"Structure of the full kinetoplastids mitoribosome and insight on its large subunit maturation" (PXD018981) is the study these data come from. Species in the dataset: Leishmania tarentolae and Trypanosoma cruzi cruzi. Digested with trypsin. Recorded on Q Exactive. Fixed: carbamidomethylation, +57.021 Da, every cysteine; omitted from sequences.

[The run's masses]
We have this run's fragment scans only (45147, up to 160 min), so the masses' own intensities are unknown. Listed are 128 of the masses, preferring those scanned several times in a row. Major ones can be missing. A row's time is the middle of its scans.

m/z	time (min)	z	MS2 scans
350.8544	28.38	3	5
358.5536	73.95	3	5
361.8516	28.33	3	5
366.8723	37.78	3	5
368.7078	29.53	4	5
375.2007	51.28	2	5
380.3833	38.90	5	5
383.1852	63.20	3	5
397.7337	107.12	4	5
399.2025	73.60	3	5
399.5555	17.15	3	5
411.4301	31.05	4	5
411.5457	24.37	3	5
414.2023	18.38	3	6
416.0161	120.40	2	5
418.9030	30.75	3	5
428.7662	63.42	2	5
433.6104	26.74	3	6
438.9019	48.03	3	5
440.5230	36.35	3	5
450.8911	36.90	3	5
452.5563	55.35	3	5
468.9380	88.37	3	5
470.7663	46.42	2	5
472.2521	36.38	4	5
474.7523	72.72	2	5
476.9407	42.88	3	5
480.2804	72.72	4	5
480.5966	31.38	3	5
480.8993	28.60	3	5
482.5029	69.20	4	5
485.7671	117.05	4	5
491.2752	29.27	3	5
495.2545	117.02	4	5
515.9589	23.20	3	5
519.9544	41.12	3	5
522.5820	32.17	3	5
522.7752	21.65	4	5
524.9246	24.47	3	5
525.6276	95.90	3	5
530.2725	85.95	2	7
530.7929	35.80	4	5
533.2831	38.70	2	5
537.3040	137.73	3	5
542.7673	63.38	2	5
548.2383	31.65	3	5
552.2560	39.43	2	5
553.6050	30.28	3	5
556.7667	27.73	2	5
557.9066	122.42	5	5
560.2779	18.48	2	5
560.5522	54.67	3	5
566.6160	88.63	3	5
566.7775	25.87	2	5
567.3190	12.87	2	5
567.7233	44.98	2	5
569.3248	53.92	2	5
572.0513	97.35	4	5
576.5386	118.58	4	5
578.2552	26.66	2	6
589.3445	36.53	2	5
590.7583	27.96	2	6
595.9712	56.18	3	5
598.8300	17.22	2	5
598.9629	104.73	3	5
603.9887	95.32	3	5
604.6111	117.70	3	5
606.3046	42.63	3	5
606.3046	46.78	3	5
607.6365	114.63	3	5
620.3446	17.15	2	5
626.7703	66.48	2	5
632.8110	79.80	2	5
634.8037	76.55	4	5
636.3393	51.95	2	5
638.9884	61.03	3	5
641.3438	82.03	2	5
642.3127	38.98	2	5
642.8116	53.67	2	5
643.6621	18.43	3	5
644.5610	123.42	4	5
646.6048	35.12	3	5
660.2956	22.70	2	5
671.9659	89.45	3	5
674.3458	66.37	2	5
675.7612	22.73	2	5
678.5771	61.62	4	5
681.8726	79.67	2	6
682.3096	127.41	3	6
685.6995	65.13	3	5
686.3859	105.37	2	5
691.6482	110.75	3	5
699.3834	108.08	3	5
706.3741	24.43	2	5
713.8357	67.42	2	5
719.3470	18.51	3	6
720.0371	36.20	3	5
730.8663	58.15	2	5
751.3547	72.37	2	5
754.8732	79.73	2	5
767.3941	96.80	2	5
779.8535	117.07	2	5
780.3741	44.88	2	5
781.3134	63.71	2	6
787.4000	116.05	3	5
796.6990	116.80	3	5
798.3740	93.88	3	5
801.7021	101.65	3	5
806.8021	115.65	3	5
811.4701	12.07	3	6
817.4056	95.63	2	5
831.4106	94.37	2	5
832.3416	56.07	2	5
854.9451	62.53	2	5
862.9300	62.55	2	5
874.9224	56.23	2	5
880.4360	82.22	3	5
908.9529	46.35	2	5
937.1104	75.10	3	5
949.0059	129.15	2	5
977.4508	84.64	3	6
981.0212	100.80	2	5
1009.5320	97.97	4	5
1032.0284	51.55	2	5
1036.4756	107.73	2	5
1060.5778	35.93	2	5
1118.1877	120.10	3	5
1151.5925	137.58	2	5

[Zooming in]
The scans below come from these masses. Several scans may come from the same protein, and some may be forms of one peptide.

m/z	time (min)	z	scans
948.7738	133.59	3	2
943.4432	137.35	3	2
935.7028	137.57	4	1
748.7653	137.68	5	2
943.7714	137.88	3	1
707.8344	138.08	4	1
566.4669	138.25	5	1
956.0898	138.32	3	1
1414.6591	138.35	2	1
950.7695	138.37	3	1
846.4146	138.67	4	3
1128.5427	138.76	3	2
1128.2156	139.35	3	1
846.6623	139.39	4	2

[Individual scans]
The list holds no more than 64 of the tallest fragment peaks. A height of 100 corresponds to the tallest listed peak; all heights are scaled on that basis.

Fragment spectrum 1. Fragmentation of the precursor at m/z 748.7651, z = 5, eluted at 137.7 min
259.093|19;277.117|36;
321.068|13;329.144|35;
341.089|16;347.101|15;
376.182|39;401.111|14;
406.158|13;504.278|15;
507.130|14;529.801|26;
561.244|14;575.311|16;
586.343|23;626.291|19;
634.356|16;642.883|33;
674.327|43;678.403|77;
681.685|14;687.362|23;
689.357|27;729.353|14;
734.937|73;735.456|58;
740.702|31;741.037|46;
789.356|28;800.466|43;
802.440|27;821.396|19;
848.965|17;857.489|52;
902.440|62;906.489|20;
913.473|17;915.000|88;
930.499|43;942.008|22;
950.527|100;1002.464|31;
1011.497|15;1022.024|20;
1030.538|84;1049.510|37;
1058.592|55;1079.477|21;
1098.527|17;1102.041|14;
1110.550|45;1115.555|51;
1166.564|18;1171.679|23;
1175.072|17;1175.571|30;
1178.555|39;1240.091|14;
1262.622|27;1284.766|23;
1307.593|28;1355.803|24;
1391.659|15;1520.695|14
Fragment assignments:
* 950.527 = y18++
* 915.000 = y17++
* 1030.538 = y19++
* 678.403 = y13++
* 734.937 = y14++
* 1058.592 = y10
* 857.489 = y16++
* 1115.555 = b9
* 741.037 = y20+++ 13C
* 1110.550 = y20++
* 800.466 = y15++
* 674.327 = internal PHYYL
* 930.499 = y9
* 376.182 = y4
* 277.117 = internal FE
* 329.144 = b3
* 642.883 = y12++
* 1002.464 = b8
* 740.702 = y20+++
* 1175.571 = y21++ 13C
* 689.357 = y7
* 1262.622 = b10
* 802.440 = y8
* 529.801 = y10++
* 1355.803 = y13
* 687.362 = y19+++
* 1284.766 = y12
* 1171.679 = y11
* 586.343 = y11++
* 942.008 = y18-NH3++
* 1022.024 = y19-NH3++
* 906.489 = y17-NH3++
* 821.396 = b7-H2O
* 259.093 = internal EE
* 1166.564 = y21-NH3++
* 913.473 = y9-NH3
* 848.965 = y16-NH3++
* 1175.072 = y21++
* 1098.527 = b9-NH3
* 575.311 = y6
* 504.278 = y5
* 1391.659 = b11
* 347.101 = internal CAD
* 1520.695 = b12
* 1102.041 = y20-NH3++
* 561.244 = internal PHYY
* 507.130 = internal CCAD
* 321.068 = internal CC
* 406.158 = internal FEE
Peptide candidates:
- NVDIPHYYLFEECCADNMLALIKQLNAKGDGK (prob. 99%)
Protein: dihydrolipoyllysine-residue acetyltransferase (ECC02_005820, A0A7J6Y4U5, Trypanosoma cruzi)

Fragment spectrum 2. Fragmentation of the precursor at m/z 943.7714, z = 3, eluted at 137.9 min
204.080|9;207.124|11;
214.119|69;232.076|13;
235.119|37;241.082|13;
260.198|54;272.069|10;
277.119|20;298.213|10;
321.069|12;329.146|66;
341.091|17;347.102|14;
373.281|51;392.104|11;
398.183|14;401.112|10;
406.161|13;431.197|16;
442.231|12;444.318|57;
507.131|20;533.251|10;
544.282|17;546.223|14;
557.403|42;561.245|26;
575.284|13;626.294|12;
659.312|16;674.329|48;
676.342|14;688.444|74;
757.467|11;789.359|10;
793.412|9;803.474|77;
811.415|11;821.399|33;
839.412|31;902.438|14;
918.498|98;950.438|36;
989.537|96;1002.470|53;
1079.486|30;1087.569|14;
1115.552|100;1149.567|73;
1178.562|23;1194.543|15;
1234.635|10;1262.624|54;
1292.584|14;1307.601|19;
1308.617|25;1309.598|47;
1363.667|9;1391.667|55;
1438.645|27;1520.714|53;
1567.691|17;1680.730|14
Against scan 1, the neutral mass is about 910.50 Da lighter. Recurring here: that scan's b3, b8, b9, b10, b11 and b12. Moved by the same mass, divided by the ion's charge: scan 1's y19++ to 575.284 (y10++ here).
Fragment assignments:
* 1115.552 = b9
* 918.498 = y8
* 989.537 = y9
* 803.474 = y7
* 688.444 = y6
* 1149.567 = y10
* 214.119 = b2
* 329.146 = b3
* 444.318 = y4
* 1391.667 = b11
* 1262.624 = b10
* 260.198 = y2
* 1002.470 = b8
* 1520.714 = b12
* 373.281 = y3
* 674.329 = internal PHYYL
* 1309.598 = y11
* 557.403 = y5
* 235.119 = internal PH
* 821.399 = b7-H2O
* 839.412 = b7
* 1438.645 = y12
* 561.245 = internal PHYY
* 277.119 = internal FE
* 507.131 = internal CCAD
* 1567.691 = y13
* 659.312 = b6-NH3
* 431.197 = internal N[Deamidated]MLA
* 1194.543 = y19++
* 676.342 = b6
* 347.102 = internal CAD
* 1680.730 = b13
* 398.183 = internal PHY
* 232.076 = internal CA
* 575.284 = y10++
* 406.161 = internal FEE
* 442.231 = b4
* 321.069 = internal CC
* 811.415 = a7
* 392.104 = internal CCA
* 207.124 = internal PH-CO
* 1234.635 = a10
* 298.213 = internal LAL
* 204.080 = internal CA-CO
* 1363.667 = a11
Peptide candidates:
- NVDIPHYYLFEECCADN[Deamidated]MLALIK (prob. 99%)
Protein: dihydrolipoyllysine-residue acetyltransferase (ECC02_005820, A0A7J6Y4U5, Trypanosoma cruzi)

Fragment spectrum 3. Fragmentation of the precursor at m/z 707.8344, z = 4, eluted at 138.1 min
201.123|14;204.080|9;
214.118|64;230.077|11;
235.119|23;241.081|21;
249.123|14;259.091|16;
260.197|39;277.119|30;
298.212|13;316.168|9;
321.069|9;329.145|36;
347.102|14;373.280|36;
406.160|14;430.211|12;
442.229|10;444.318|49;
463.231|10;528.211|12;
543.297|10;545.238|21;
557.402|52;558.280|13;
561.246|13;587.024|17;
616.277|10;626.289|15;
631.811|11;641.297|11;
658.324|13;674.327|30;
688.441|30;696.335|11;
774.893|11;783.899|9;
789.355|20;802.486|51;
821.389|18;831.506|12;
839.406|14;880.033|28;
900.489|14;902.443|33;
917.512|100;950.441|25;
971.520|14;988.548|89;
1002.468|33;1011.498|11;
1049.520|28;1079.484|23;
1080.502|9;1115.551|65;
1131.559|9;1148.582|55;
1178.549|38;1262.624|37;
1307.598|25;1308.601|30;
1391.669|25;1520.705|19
Relative to scan 2, the neutral mass is about 0.98 Da lighter. Recurring here: that scan's b10, b11, b12, y2, y3, y4, y5 and y6. Shifted by that mass: that scan's y7 to 802.486, y8 to 917.512, y9 to 988.548, y10 to 1148.582, y11 to 1308.601.
Fragment assignments:
* 917.512 = y8
* 988.548 = y9
* 1115.551 = b9
* 214.118 = b2
* 1148.582 = y10
* 557.402 = y5
* 802.486 = y7
* 444.318 = y4
* 260.197 = y2
* 1262.624 = b10
* 329.145 = b3
* 373.280 = y3
* 1002.468 = b8
* 688.441 = y6
* 277.119 = internal FE
* 1308.601 = y11
* 674.327 = internal PHYYL
* 1391.669 = b11
* 235.119 = internal PH
* 241.081 = internal EE-H2O
* 1520.705 = b12
* 821.389 = b7-H2O
* 259.091 = internal EE
* 900.489 = y8-NH3
* 347.102 = internal CAD
* 971.520 = y9-NH3
* 406.160 = internal FEE
* 249.123 = internal FE-CO
* 839.406 = b7
* 298.212 = internal LAL
* 658.324 = b6-H2O
* 558.280 = b9++
* 561.246 = internal PHYY
* 430.211 = internal NMLA
* 230.077 = internal DN
* 696.335 = b11++
* 631.811 = b10++
* 442.229 = b4
* 463.231 = internal DIPH
* 321.069 = internal CC
* 1131.559 = y10-NH3
* 316.168 = internal MLA
Peptide candidates:
- NVDIPHYYLFEECCADNMLALIK (prob. 99%)
Protein: dihydrolipoyllysine-residue acetyltransferase (ECC02_005820, A0A7J6Y4U5, Trypanosoma cruzi)

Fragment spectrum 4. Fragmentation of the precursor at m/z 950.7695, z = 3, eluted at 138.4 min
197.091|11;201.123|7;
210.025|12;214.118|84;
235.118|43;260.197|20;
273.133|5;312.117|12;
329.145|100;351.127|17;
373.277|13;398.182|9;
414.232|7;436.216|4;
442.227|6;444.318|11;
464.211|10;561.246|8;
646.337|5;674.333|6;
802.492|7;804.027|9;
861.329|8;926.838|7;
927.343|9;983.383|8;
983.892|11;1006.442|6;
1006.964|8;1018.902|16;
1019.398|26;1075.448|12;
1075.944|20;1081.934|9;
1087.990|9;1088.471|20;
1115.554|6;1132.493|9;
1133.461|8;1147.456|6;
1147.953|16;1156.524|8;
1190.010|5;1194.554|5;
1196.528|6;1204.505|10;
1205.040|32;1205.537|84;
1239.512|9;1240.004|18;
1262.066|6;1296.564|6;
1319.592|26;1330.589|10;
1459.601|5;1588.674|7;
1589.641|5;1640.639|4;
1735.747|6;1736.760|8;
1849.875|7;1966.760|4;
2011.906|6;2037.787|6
Compared with scan 3, this peptide measures about 21.98 Da heavier. Shared peaks include scan 3's b2, b3, b4, b9, y2, y3, y4 and y7. Shifted by that mass: scan 3's y11 to 1330.589.
Fragment assignments:
* 329.145 = b3
* 1205.537 = y19++ 13C
* 214.118 = b2
* 235.118 = internal PH
* 1205.040 = y19++
* 260.197 = y2
* 1240.004 = b20++ 13C
* 1147.953 = b18++ 13C
* 373.277 = y3
* 312.117 = b3-NH3
* 444.318 = y4
* 197.091 = b2-NH3
* 1330.589 = y11
* 1239.512 = b20++
* 1087.990 = y17++
* 1081.934 = b17++
* 398.182 = internal PHY
* 1156.524 = y18++
* 1736.760 = y14 13C
* 561.246 = internal PHYY
* 802.492 = y7
* 414.232 = a4
* 1588.674 = y13
* 1006.442 = y16++
* 1196.528 = y19-NH3++
* 1147.456 = b18++
* 1735.747 = y14
* 442.227 = b4
* 1115.554 = b9
* 674.333 = internal PHYYL
* 2011.906 = y16
Peptide candidates:
- NVDIPHYYLFEECCADNMLALIK with a sodium ion in place of a proton (+21.982 Da) (unlocalised) (prob. 90%)
Protein: dihydrolipoyllysine-residue acetyltransferase (ECC02_005820, A0A7J6Y4U5, Trypanosoma cruzi)

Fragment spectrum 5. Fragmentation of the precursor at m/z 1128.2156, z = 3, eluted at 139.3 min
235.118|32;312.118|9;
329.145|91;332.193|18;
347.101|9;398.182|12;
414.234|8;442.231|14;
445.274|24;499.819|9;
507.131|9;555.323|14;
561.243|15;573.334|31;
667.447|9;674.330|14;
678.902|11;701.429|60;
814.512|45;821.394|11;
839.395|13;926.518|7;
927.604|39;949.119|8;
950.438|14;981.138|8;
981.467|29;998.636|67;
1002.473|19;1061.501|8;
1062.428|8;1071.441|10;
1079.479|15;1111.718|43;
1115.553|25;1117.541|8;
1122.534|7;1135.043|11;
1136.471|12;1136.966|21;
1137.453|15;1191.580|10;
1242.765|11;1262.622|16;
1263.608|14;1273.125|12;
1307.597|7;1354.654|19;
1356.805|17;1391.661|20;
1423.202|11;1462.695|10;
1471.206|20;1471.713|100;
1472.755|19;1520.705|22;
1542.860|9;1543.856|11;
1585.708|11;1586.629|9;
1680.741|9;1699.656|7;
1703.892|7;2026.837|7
Against scan 1, this peptide measures about 357.16 Da lighter. Recurring here: scan 1's b3, b8, b9, b10, b11 and b12. Moved by the same mass: scan 1's y7 to 332.193 (y3 here), y8 to 445.274 (y4 here), y9 to 573.334 (y5 here), y10 to 701.429 (y6 here), y11 to 814.512 (y7 here).
Fragment assignments:
* 329.145 = b3
* 998.636 = y9
* 701.429 = y6
* 814.512 = y7
* 1111.718 = y10
* 927.604 = y8
* 235.118 = internal PH
* 573.334 = y5
* 1115.553 = b9
* 445.274 = y4
* 1520.705 = b12
* 1136.966 = b18++ 13C
* 1391.661 = b11
* 1471.206 = y24++
* 1002.473 = b8
* 332.193 = y3
* 1356.805 = y12
* 1262.622 = b10
* 561.243 = internal PHYY
* 674.330 = internal PHYYL
* 1263.608 = y21-H2O++
* 442.231 = b4
* 839.395 = b7
* 398.182 = internal PHY
* 1136.471 = b18++
* 821.394 = b7-H2O
* 678.902 = y12++
* 1242.765 = y11
* 1543.856 = y14 13C
* 1462.695 = y24-NH3++
* 507.131 = internal CCAD
* 1542.860 = y14
* 499.819 = y9++
* 347.101 = internal CAD
* 1680.741 = b13
* 312.118 = b3-NH3
* 414.234 = a4
* 1062.428 = b17-NH3++
* 1122.534 = p-NH3+++
* 2026.837 = b16
Peptide candidates:
- NVDIPHYYLFEECCADNMLALIKQLNAK (prob. 99%)
Protein: dihydrolipoyllysine-residue acetyltransferase (ECC02_005820, A0A7J6Y4U5, Trypanosoma cruzi)

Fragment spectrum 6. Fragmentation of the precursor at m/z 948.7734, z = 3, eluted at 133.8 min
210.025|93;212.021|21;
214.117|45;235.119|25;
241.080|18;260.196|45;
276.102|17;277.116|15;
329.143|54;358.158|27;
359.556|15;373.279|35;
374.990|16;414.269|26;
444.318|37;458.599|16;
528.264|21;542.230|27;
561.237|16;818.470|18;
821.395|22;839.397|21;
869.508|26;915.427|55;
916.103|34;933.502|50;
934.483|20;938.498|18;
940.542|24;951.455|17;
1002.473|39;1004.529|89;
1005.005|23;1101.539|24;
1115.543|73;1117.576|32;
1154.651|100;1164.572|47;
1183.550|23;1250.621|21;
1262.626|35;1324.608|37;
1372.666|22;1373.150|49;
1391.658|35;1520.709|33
Relative to scan 3, the neutral mass is about 15.99 Da heavier. The peaks in common include that scan's b8, b9, b10, b11, b12, y2, y3 and y4. Shifted by that mass: that scan's y7 to 818.470, y8 to 933.502, y9 to 1004.529, y10 to 1164.572, y11 to 1324.608.
Fragment assignments:
* 1004.529 = y9
* 1115.543 = b9
* 329.143 = b3
* 933.502 = y8
* 1164.572 = y10
* 260.196 = y2
* 214.117 = b2
* 1002.473 = b8
* 1324.608 = y11
* 444.318 = y4
* 1391.658 = b11
* 1262.626 = b10
* 373.279 = y3
* 1520.709 = b12
* 869.508 = y8-CH4SO
* 235.119 = internal PH
* 940.542 = y9-CH4SO
* 821.395 = b7-H2O
* 839.397 = b7
* 818.470 = y7
* 277.116 = internal FE
Peptide candidates:
- NVDIPHYYLFEECCADNM[Oxidation]LALIK (prob. 99%)
Protein: dihydrolipoyllysine-residue acetyltransferase (ECC02_005820, A0A7J6Y4U5, Trypanosoma cruzi)

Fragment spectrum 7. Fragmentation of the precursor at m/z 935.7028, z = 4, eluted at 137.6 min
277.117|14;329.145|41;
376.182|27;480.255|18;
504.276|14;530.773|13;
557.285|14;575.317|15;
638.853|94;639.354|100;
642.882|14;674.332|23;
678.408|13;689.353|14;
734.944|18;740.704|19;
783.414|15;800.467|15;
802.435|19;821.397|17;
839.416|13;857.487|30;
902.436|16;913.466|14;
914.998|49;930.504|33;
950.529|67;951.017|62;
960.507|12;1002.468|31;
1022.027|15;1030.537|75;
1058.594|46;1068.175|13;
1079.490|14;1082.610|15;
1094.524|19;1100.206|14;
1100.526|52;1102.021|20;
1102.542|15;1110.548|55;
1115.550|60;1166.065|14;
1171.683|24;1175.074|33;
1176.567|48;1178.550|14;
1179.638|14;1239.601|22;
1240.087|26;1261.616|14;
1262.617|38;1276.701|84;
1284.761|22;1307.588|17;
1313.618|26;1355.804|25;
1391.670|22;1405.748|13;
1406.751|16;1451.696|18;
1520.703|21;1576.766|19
Same neutral mass as scan 1, at another charge and at about the same time. Shared peaks include scan 1's y15++, y16++, y17++, y18++, y19++, y20++, y20+++ and y21++.
Fragment assignments:
* 1030.537 = y19++
* 950.529 = y18++
* 1115.550 = b9
* 1110.548 = y20++
* 914.998 = y17++
* 1058.594 = y10
* 329.145 = b3
* 1262.617 = b10
* 1175.074 = y21++
* 930.504 = y9
* 1002.468 = b8
* 857.487 = y16++
* 376.182 = y4
* 1355.804 = y13
* 1171.683 = y11
* 674.332 = internal PHYYL
* 1284.761 = y12
* 1239.601 = y22++
* 1391.670 = b11
* 1520.703 = b12
* 1102.021 = y20-NH3++
* 802.435 = y8
* 740.704 = y20+++
* 734.944 = y14++
* 821.397 = b7-H2O
* 1022.027 = y19-NH3++
* 800.467 = y15++
* 575.317 = y6
* 504.276 = y5
* 1166.065 = y21-H2O++
* 1100.206 = y28+++
* 277.117 = internal FE
* 642.882 = y12++
* 689.353 = y7
* 839.416 = b7
* 678.408 = y13++
Peptide candidates:
- NVDIPHYYLFEECCADNMLALIKQLNAKGDGK (prob. 99%)
Protein: dihydrolipoyllysine-residue acetyltransferase (ECC02_005820, A0A7J6Y4U5, Trypanosoma cruzi)

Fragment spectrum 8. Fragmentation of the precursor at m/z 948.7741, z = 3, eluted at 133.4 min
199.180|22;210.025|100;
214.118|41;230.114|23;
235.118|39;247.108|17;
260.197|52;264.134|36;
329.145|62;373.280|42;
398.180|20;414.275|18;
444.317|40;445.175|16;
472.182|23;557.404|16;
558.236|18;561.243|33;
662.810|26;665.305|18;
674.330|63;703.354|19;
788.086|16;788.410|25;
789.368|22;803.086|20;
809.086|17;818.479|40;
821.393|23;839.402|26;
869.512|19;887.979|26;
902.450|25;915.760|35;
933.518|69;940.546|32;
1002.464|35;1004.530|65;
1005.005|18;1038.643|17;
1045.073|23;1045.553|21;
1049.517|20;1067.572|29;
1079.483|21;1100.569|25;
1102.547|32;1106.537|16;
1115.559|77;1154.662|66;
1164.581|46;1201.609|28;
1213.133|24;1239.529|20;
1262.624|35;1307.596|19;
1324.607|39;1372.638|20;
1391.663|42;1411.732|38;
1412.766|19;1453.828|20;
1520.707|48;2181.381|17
Same precursor as scan 6 and at about the same time. The peaks in common include that scan's y2, y3, y4, y7, y8, y9, y10 and y11.
Fragment assignments:
* 1115.559 = b9
* 933.518 = y8
* 1004.530 = y9
* 674.330 = internal PHYYL
* 329.145 = b3
* 260.197 = y2
* 1520.707 = b12
* 1164.581 = y10
* 373.280 = y3
* 1391.663 = b11
* 214.118 = b2
* 818.479 = y7
* 444.317 = y4
* 235.118 = internal PH
* 1324.607 = y11
* 1002.464 = b8
* 1262.624 = b10
* 561.243 = internal PHYY
* 940.546 = y9-CH4SO
* 839.402 = b7
* 662.810 = y11++
* 1100.569 = y10-CH4SO
* 821.393 = b7-H2O
* 398.180 = internal PHY
* 869.512 = y8-CH4SO
* 1307.596 = y11-NH3
* 557.404 = y5
Peptide candidates:
- NVDIPHYYLFEECCADNM[Oxidation]LALIK (prob. 99%)
Protein: dihydrolipoyllysine-residue acetyltransferase (ECC02_005820, A0A7J6Y4U5, Trypanosoma cruzi)

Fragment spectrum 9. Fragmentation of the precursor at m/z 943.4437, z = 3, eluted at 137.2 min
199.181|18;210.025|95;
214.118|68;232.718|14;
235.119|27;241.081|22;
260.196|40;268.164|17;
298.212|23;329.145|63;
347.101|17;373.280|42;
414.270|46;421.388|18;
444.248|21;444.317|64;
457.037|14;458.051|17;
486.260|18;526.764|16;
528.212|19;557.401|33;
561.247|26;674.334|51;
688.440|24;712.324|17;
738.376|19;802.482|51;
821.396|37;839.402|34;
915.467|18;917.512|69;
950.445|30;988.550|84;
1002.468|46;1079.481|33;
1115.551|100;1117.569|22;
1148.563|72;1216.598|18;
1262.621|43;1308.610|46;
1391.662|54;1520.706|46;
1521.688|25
Same neutral mass as scan 3, in a different charge state. Shared peaks include scan 3's y3, y4, y5, y6, y7, y8, y9 and y11.
Fragment assignments:
* 1115.551 = b9
* 988.550 = y9
* 917.512 = y8
* 214.118 = b2
* 444.317 = y4
* 329.145 = b3
* 1391.662 = b11
* 802.482 = y7
* 1520.706 = b12
* 1308.610 = y11
* 1002.468 = b8
* 1262.621 = b10
* 373.280 = y3
* 260.196 = y2
* 821.396 = b7-H2O
* 839.402 = b7
* 557.401 = y5
* 235.119 = internal PH
* 561.247 = internal PHYY
* 688.440 = y6
* 298.212 = internal LAL
* 486.260 = y9-NH3++
* 347.101 = internal CAD
Peptide candidates:
- NVDIPHYYLFEECCADNMLALIK (prob. 99%)
Protein: dihydrolipoyllysine-residue acetyltransferase (ECC02_005820, A0A7J6Y4U5, Trypanosoma cruzi)

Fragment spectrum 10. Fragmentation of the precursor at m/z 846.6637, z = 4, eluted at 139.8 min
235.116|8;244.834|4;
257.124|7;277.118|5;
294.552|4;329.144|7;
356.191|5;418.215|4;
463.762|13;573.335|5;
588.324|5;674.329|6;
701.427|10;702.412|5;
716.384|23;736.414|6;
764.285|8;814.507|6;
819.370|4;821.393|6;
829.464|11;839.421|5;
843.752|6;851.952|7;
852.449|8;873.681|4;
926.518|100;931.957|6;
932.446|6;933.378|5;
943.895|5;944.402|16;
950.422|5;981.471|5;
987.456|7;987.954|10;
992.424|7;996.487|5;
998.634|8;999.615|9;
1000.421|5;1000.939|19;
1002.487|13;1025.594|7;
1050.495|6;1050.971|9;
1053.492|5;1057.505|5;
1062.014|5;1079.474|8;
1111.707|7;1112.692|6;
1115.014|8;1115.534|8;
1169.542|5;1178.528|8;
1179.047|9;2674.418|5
Fragment assignments:
* 1002.487 = b8
* 701.427 = y6
* 998.634 = y9
* 1115.534 = b9
* 852.449 = y15++ 13C
* 1111.707 = y10
* 329.144 = b3
* 851.952 = y15++
* 821.393 = b7-H2O
* 931.957 = y16++
* 814.507 = y7
* 736.414 = y13++
* 996.487 = y17++
* 839.421 = b7
* 573.335 = y5
Peptide candidates:
- NVDIPHYYLFEECCADNMLALIKQLNAK as its M+1 isotope (prob. 90%)
Protein: dihydrolipoyllysine-residue acetyltransferase (ECC02_005820, A0A7J6Y4U5, Trypanosoma cruzi)

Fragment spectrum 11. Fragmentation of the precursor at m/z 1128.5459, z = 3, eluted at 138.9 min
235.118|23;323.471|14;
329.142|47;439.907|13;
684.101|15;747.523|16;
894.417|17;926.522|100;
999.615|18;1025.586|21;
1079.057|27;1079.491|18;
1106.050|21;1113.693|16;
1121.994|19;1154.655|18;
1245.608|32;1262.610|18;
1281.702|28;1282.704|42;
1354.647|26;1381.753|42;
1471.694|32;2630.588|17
Fragment assignments:
* 329.142 = b3
* 1245.608 = b10-NH3
* 1471.694 = y24++
* 1354.647 = y22++
* 1262.610 = b10
* 999.615 = y9
Peptide candidates:
- NVDIPHYYLFEECCADNMLALIKQLN[Deamidated]AK (prob. 40%)
- NVDIPHYYLFEECCADNMLALIKQ[Deamidated]LNAK (prob. 15%)
- other (prob. 45%)
Protein: dihydrolipoyllysine-residue acetyltransferase (ECC02_005820, A0A7J6Y4U5, Trypanosoma cruzi), if the peptide is right

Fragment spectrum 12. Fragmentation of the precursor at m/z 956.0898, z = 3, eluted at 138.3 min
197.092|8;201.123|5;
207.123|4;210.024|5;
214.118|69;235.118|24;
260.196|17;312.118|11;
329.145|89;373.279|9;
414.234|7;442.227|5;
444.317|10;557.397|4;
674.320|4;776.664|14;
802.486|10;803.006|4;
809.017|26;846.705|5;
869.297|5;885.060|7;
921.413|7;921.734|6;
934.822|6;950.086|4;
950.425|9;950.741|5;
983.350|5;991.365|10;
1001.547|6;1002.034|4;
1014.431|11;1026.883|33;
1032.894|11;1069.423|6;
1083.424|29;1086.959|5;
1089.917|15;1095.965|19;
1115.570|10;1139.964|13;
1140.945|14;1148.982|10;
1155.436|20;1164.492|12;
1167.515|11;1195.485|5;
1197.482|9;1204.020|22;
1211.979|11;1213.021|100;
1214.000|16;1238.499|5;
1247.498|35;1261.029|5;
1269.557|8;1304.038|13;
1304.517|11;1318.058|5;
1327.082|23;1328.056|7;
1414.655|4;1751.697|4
Relative to scan 9, the neutral mass is about 37.94 Da heavier. Recurring here: scan 9's b2, b3, y2, y3, y4, y5 and y7.
Fragment assignments:
* 1213.021 = y19++
* 329.145 = b3
* 214.118 = b2
* 1247.498 = b20++
* 235.118 = internal PH
* 1327.082 = y21++
* 1204.020 = y19-H2O++
* 1155.436 = b18++
* 1095.965 = y17++
* 260.196 = y2
* 1089.917 = b17++
* 1304.038 = b21++
* 1164.492 = y18++
* 312.118 = b3-NH3
* 1014.431 = y16++
* 1211.979 = b19++
* 1032.894 = b16++
* 802.486 = y7
* 444.317 = y4
* 373.279 = y3
* 950.425 = p-NH3+++
* 1269.557 = y20++
* 197.092 = b2-NH3
* 414.234 = a4
* 442.227 = b4
* 846.705 = y20+++
* 1261.029 = y20-NH3++
* 1318.058 = y21-H2O++
* 1238.499 = b20-H2O++
* 1086.959 = y17-H2O++
* 950.086 = p-H2O+++
* 1751.697 = y14
* 557.397 = y5
* 207.123 = internal PH-CO
Peptide candidates:
- NVDIPHYYLFEECCADNMLALIK plus a calcium ion in place of two protons (+37.947 Da), site not determined (prob. 90%)
Protein: dihydrolipoyllysine-residue acetyltransferase (ECC02_005820, A0A7J6Y4U5, Trypanosoma cruzi)

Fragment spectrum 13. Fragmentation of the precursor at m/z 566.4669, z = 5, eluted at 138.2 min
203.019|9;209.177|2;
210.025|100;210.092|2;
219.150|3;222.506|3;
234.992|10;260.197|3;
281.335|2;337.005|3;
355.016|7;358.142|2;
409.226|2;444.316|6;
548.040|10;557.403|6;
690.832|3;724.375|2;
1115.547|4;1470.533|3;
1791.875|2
The same neutral mass as scan 3, in a different charge state and at about the same time. Shared peaks include that scan's b9, y2, y4 and y5.
Fragment assignments:
* 444.316 = y4
* 557.403 = y5
* 1115.547 = b9
* 260.197 = y2
Peptide candidates:
- NVDIPHYYLFEECCADNMLALIK (prob. 60%)
- other (prob. 40%)
Protein: dihydrolipoyllysine-residue acetyltransferase (ECC02_005820, A0A7J6Y4U5, Trypanosoma cruzi), if the peptide is right

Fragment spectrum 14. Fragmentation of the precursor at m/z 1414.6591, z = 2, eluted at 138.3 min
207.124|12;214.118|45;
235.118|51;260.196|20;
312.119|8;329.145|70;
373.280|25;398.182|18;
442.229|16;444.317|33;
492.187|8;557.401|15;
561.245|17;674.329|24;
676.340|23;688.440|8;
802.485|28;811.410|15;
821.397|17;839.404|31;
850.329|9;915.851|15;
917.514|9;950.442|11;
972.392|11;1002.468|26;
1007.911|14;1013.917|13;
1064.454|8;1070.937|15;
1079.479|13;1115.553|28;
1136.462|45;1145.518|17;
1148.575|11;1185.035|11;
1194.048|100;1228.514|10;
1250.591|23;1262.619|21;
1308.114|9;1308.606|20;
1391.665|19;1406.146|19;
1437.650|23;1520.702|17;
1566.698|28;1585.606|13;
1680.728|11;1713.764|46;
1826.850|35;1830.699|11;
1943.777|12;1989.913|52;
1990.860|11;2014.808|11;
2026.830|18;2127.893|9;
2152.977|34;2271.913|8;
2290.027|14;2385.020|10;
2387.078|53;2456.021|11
The same neutral mass as scan 3, at another charge and at about the same time. The peaks in common include scan 3's y3, y4, y5, y6, y7, y8, y10 and y11.
Fragment assignments:
* 1194.048 = y19++
* 329.145 = b3
* 2387.078 = y19
* 1989.913 = y16
* 235.118 = internal PH
* 1713.764 = y14
* 1136.462 = b18++
* 214.118 = b2
* 1826.850 = y15
* 2152.977 = y17
* 444.317 = y4
* 839.404 = b7
* 1115.553 = b9
* 1566.698 = y13
* 802.485 = y7
* 1002.468 = b8
* 373.280 = y3
* 674.329 = internal PHYYL
* 676.340 = b6
* 1437.650 = y12
* 1250.591 = y20++
* 1262.619 = b10
* 260.196 = y2
* 1308.606 = y11
* 1406.146 = p-NH3++
* 1391.665 = b11
* 2026.830 = b16
* 398.182 = internal PHY
* 561.245 = internal PHYY
* 1520.702 = b12
* 1145.518 = y18++
* 821.397 = b7-H2O
* 442.229 = b4
* 811.410 = a7
* 557.401 = y5
* 1070.937 = b17++
* 2290.027 = y18
* 1013.917 = b16++
* 207.124 = internal PH-CO
* 1185.035 = y19-H2O++
* 1680.728 = b13
* 1148.575 = y10
* 2456.021 = b20
* 2385.020 = b19
* 1228.514 = b20++
* 917.514 = y8
* 1308.114 = y21++
* 688.440 = y6
* 2271.913 = b18
* 312.119 = b3-NH3
Peptide candidates:
- NVDIPHYYLFEECCADNMLALIK (prob. 99%)
Protein: dihydrolipoyllysine-residue acetyltransferase (ECC02_005820, A0A7J6Y4U5, Trypanosoma cruzi)

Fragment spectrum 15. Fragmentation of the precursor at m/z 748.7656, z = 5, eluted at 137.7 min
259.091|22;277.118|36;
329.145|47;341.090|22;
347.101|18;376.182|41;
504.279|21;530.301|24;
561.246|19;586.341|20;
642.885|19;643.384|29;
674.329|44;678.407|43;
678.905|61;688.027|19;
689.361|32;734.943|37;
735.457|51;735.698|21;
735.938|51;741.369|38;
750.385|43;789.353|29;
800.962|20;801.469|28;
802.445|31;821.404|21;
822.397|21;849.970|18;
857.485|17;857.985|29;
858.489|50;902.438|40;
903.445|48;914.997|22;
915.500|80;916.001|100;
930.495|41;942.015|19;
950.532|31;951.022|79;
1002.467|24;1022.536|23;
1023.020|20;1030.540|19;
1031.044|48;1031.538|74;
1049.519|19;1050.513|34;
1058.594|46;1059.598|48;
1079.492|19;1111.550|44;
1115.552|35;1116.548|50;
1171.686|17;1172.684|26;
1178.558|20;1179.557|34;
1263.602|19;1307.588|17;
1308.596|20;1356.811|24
Same precursor as scan 1 and at about the same time. Recurring here: that scan's y11++, y12++, y13++, y14++, y16++, y17++, y18++ and y19++.
Fragment assignments:
* 678.905 = y13++ 13C
* 858.489 = y16++ 13C2
* 1059.598 = y10 13C
* 329.145 = b3
* 1058.594 = y10
* 674.329 = internal PHYYL
* 678.407 = y13++
* 376.182 = y4
* 930.495 = y9
* 734.943 = y14++
* 1115.552 = b9
* 1179.557 = b30+++
* 689.361 = y7
* 950.532 = y18++
* 802.445 = y8
* 857.985 = y16++ 13C
* 1002.467 = b8
* 914.997 = y17++
* 504.279 = y5
* 821.404 = b7-H2O
* 586.341 = y11++
* 1079.492 = b27+++
* 561.246 = internal PHYY
* 942.015 = y18-NH3++
* 642.885 = y12++
* 1030.540 = y19++
* 347.101 = internal CAD
* 857.485 = y16++
* 1171.686 = y11
Peptide candidates:
- NVDIPHYYLFEECCADNMLALIKQLNAKGDGK (prob. 99%)
Protein: dihydrolipoyllysine-residue acetyltransferase (ECC02_005820, A0A7J6Y4U5, Trypanosoma cruzi)

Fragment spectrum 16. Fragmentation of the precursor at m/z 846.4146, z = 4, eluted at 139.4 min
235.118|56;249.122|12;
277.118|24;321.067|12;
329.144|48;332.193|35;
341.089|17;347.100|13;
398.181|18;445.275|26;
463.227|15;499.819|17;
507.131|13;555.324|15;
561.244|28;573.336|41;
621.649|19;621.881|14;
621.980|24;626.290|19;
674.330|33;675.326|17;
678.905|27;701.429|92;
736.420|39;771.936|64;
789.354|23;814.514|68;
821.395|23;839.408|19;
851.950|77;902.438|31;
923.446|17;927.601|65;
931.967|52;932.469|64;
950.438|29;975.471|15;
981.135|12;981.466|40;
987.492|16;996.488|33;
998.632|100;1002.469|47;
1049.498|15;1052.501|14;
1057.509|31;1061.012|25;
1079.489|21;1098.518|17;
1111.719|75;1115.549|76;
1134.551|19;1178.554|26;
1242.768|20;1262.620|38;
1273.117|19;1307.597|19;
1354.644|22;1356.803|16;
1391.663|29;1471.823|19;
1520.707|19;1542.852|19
Same neutral mass as scan 5, in a different charge state and at about the same time. The peaks in common include scan 5's y8, y9, y9++, y10, y11, y12, y12++ and y14.
Fragment assignments:
* 998.632 = y9
* 701.429 = y6
* 851.950 = y15++
* 1115.549 = b9
* 1111.719 = y10
* 814.514 = y7
* 927.601 = y8
* 932.469 = y16++ 13C
* 771.936 = y14++
* 235.118 = internal PH
* 931.967 = y16++
* 329.144 = b3
* 1002.469 = b8
* 573.336 = y5
* 981.466 = y24+++ 13C
* 736.420 = y13++
* 1262.620 = b10
* 332.193 = y3
* 674.330 = internal PHYYL
* 996.488 = y17++
* 1391.663 = b11
* 561.244 = internal PHYY
* 678.905 = y12++
* 445.275 = y4
* 1061.012 = y18++
* 621.980 = y16+++ 13C
* 277.118 = internal FE
* 821.395 = b7-H2O
* 1242.768 = y11
* 1471.823 = y13
* 621.649 = y16+++
* 1520.707 = b12
* 839.408 = b7
* 1134.551 = y19++
* 1542.852 = y14
* 398.181 = internal PHY
* 1098.518 = b9-NH3
* 499.819 = y9++
* 923.446 = y16-NH3++
* 1356.803 = y12
* 987.492 = y17-H2O++
* 463.227 = internal DIPH
* 621.881 = y11++
* 1052.501 = y18-NH3++
* 507.131 = internal CCAD
* 347.100 = internal CAD
* 981.135 = y24+++
* 321.067 = internal CC
* 249.122 = internal FE-CO
Peptide candidates:
- NVDIPHYYLFEECCADNMLALIKQLNAK (prob. 99%)
Protein: dihydrolipoyllysine-residue acetyltransferase (ECC02_005820, A0A7J6Y4U5, Trypanosoma cruzi)

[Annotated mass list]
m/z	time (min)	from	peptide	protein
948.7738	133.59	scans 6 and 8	NVDIPHYYLFEECCADNM[Oxidation]LALIK	dihydrolipoyllysine-residue acetyltransferase (A0A7J6Y4U5)
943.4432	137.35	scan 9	NVDIPHYYLFEECCADNMLALIK	dihydrolipoyllysine-residue acetyltransferase (A0A7J6Y4U5)
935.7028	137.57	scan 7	NVDIPHYYLFEECCADNMLALIKQLNAKGDGK	dihydrolipoyllysine-residue acetyltransferase (A0A7J6Y4U5)
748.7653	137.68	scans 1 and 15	NVDIPHYYLFEECCADNMLALIKQLNAKGDGK	dihydrolipoyllysine-residue acetyltransferase (A0A7J6Y4U5)
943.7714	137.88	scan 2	NVDIPHYYLFEECCADN[Deamidated]MLALIK	dihydrolipoyllysine-residue acetyltransferase (A0A7J6Y4U5)
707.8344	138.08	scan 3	NVDIPHYYLFEECCADNMLALIK	dihydrolipoyllysine-residue acetyltransferase (A0A7J6Y4U5)
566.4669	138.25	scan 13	NVDIPHYYLFEECCADNMLALIK (uncertain)	dihydrolipoyllysine-residue acetyltransferase (A0A7J6Y4U5), if the peptide is right
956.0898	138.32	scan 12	NVDIPHYYLFEECCADNMLALIK, carrying a calcium ion in place of two protons (+37.947 Da) at an undetermined site	dihydrolipoyllysine-residue acetyltransferase (A0A7J6Y4U5)
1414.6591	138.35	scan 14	NVDIPHYYLFEECCADNMLALIK	dihydrolipoyllysine-residue acetyltransferase (A0A7J6Y4U5)
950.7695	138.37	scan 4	NVDIPHYYLFEECCADNMLALIK plus a sodium ion in place of a proton (+21.982 Da), site not determined	dihydrolipoyllysine-residue acetyltransferase (A0A7J6Y4U5)
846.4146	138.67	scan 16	NVDIPHYYLFEECCADNMLALIKQLNAK	dihydrolipoyllysine-residue acetyltransferase (A0A7J6Y4U5)
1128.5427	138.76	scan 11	NVDIPHYYLFEECCADNMLALIKQLN[Deamidated]AK (only a guess)	dihydrolipoyllysine-residue acetyltransferase (A0A7J6Y4U5), if the peptide is right
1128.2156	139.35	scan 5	NVDIPHYYLFEECCADNMLALIKQLNAK	dihydrolipoyllysine-residue acetyltransferase (A0A7J6Y4U5)
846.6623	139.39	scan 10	NVDIPHYYLFEECCADNMLALIKQLNAK as its M+1 isotope	dihydrolipoyllysine-residue acetyltransferase (A0A7J6Y4U5)

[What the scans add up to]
- Scans 1, 2, 3, 4, 5, 6, 7, 8, 9, 10, 12, 14, 15 and 16: 3 peptides of dihydrolipoyllysine-residue acetyltransferase (ECC02_005820, A0A7J6Y4U5, Trypanosoma cruzi). These scans cover residues 258-289 of its 471 residues. Scans 11 and 13 may belong here too.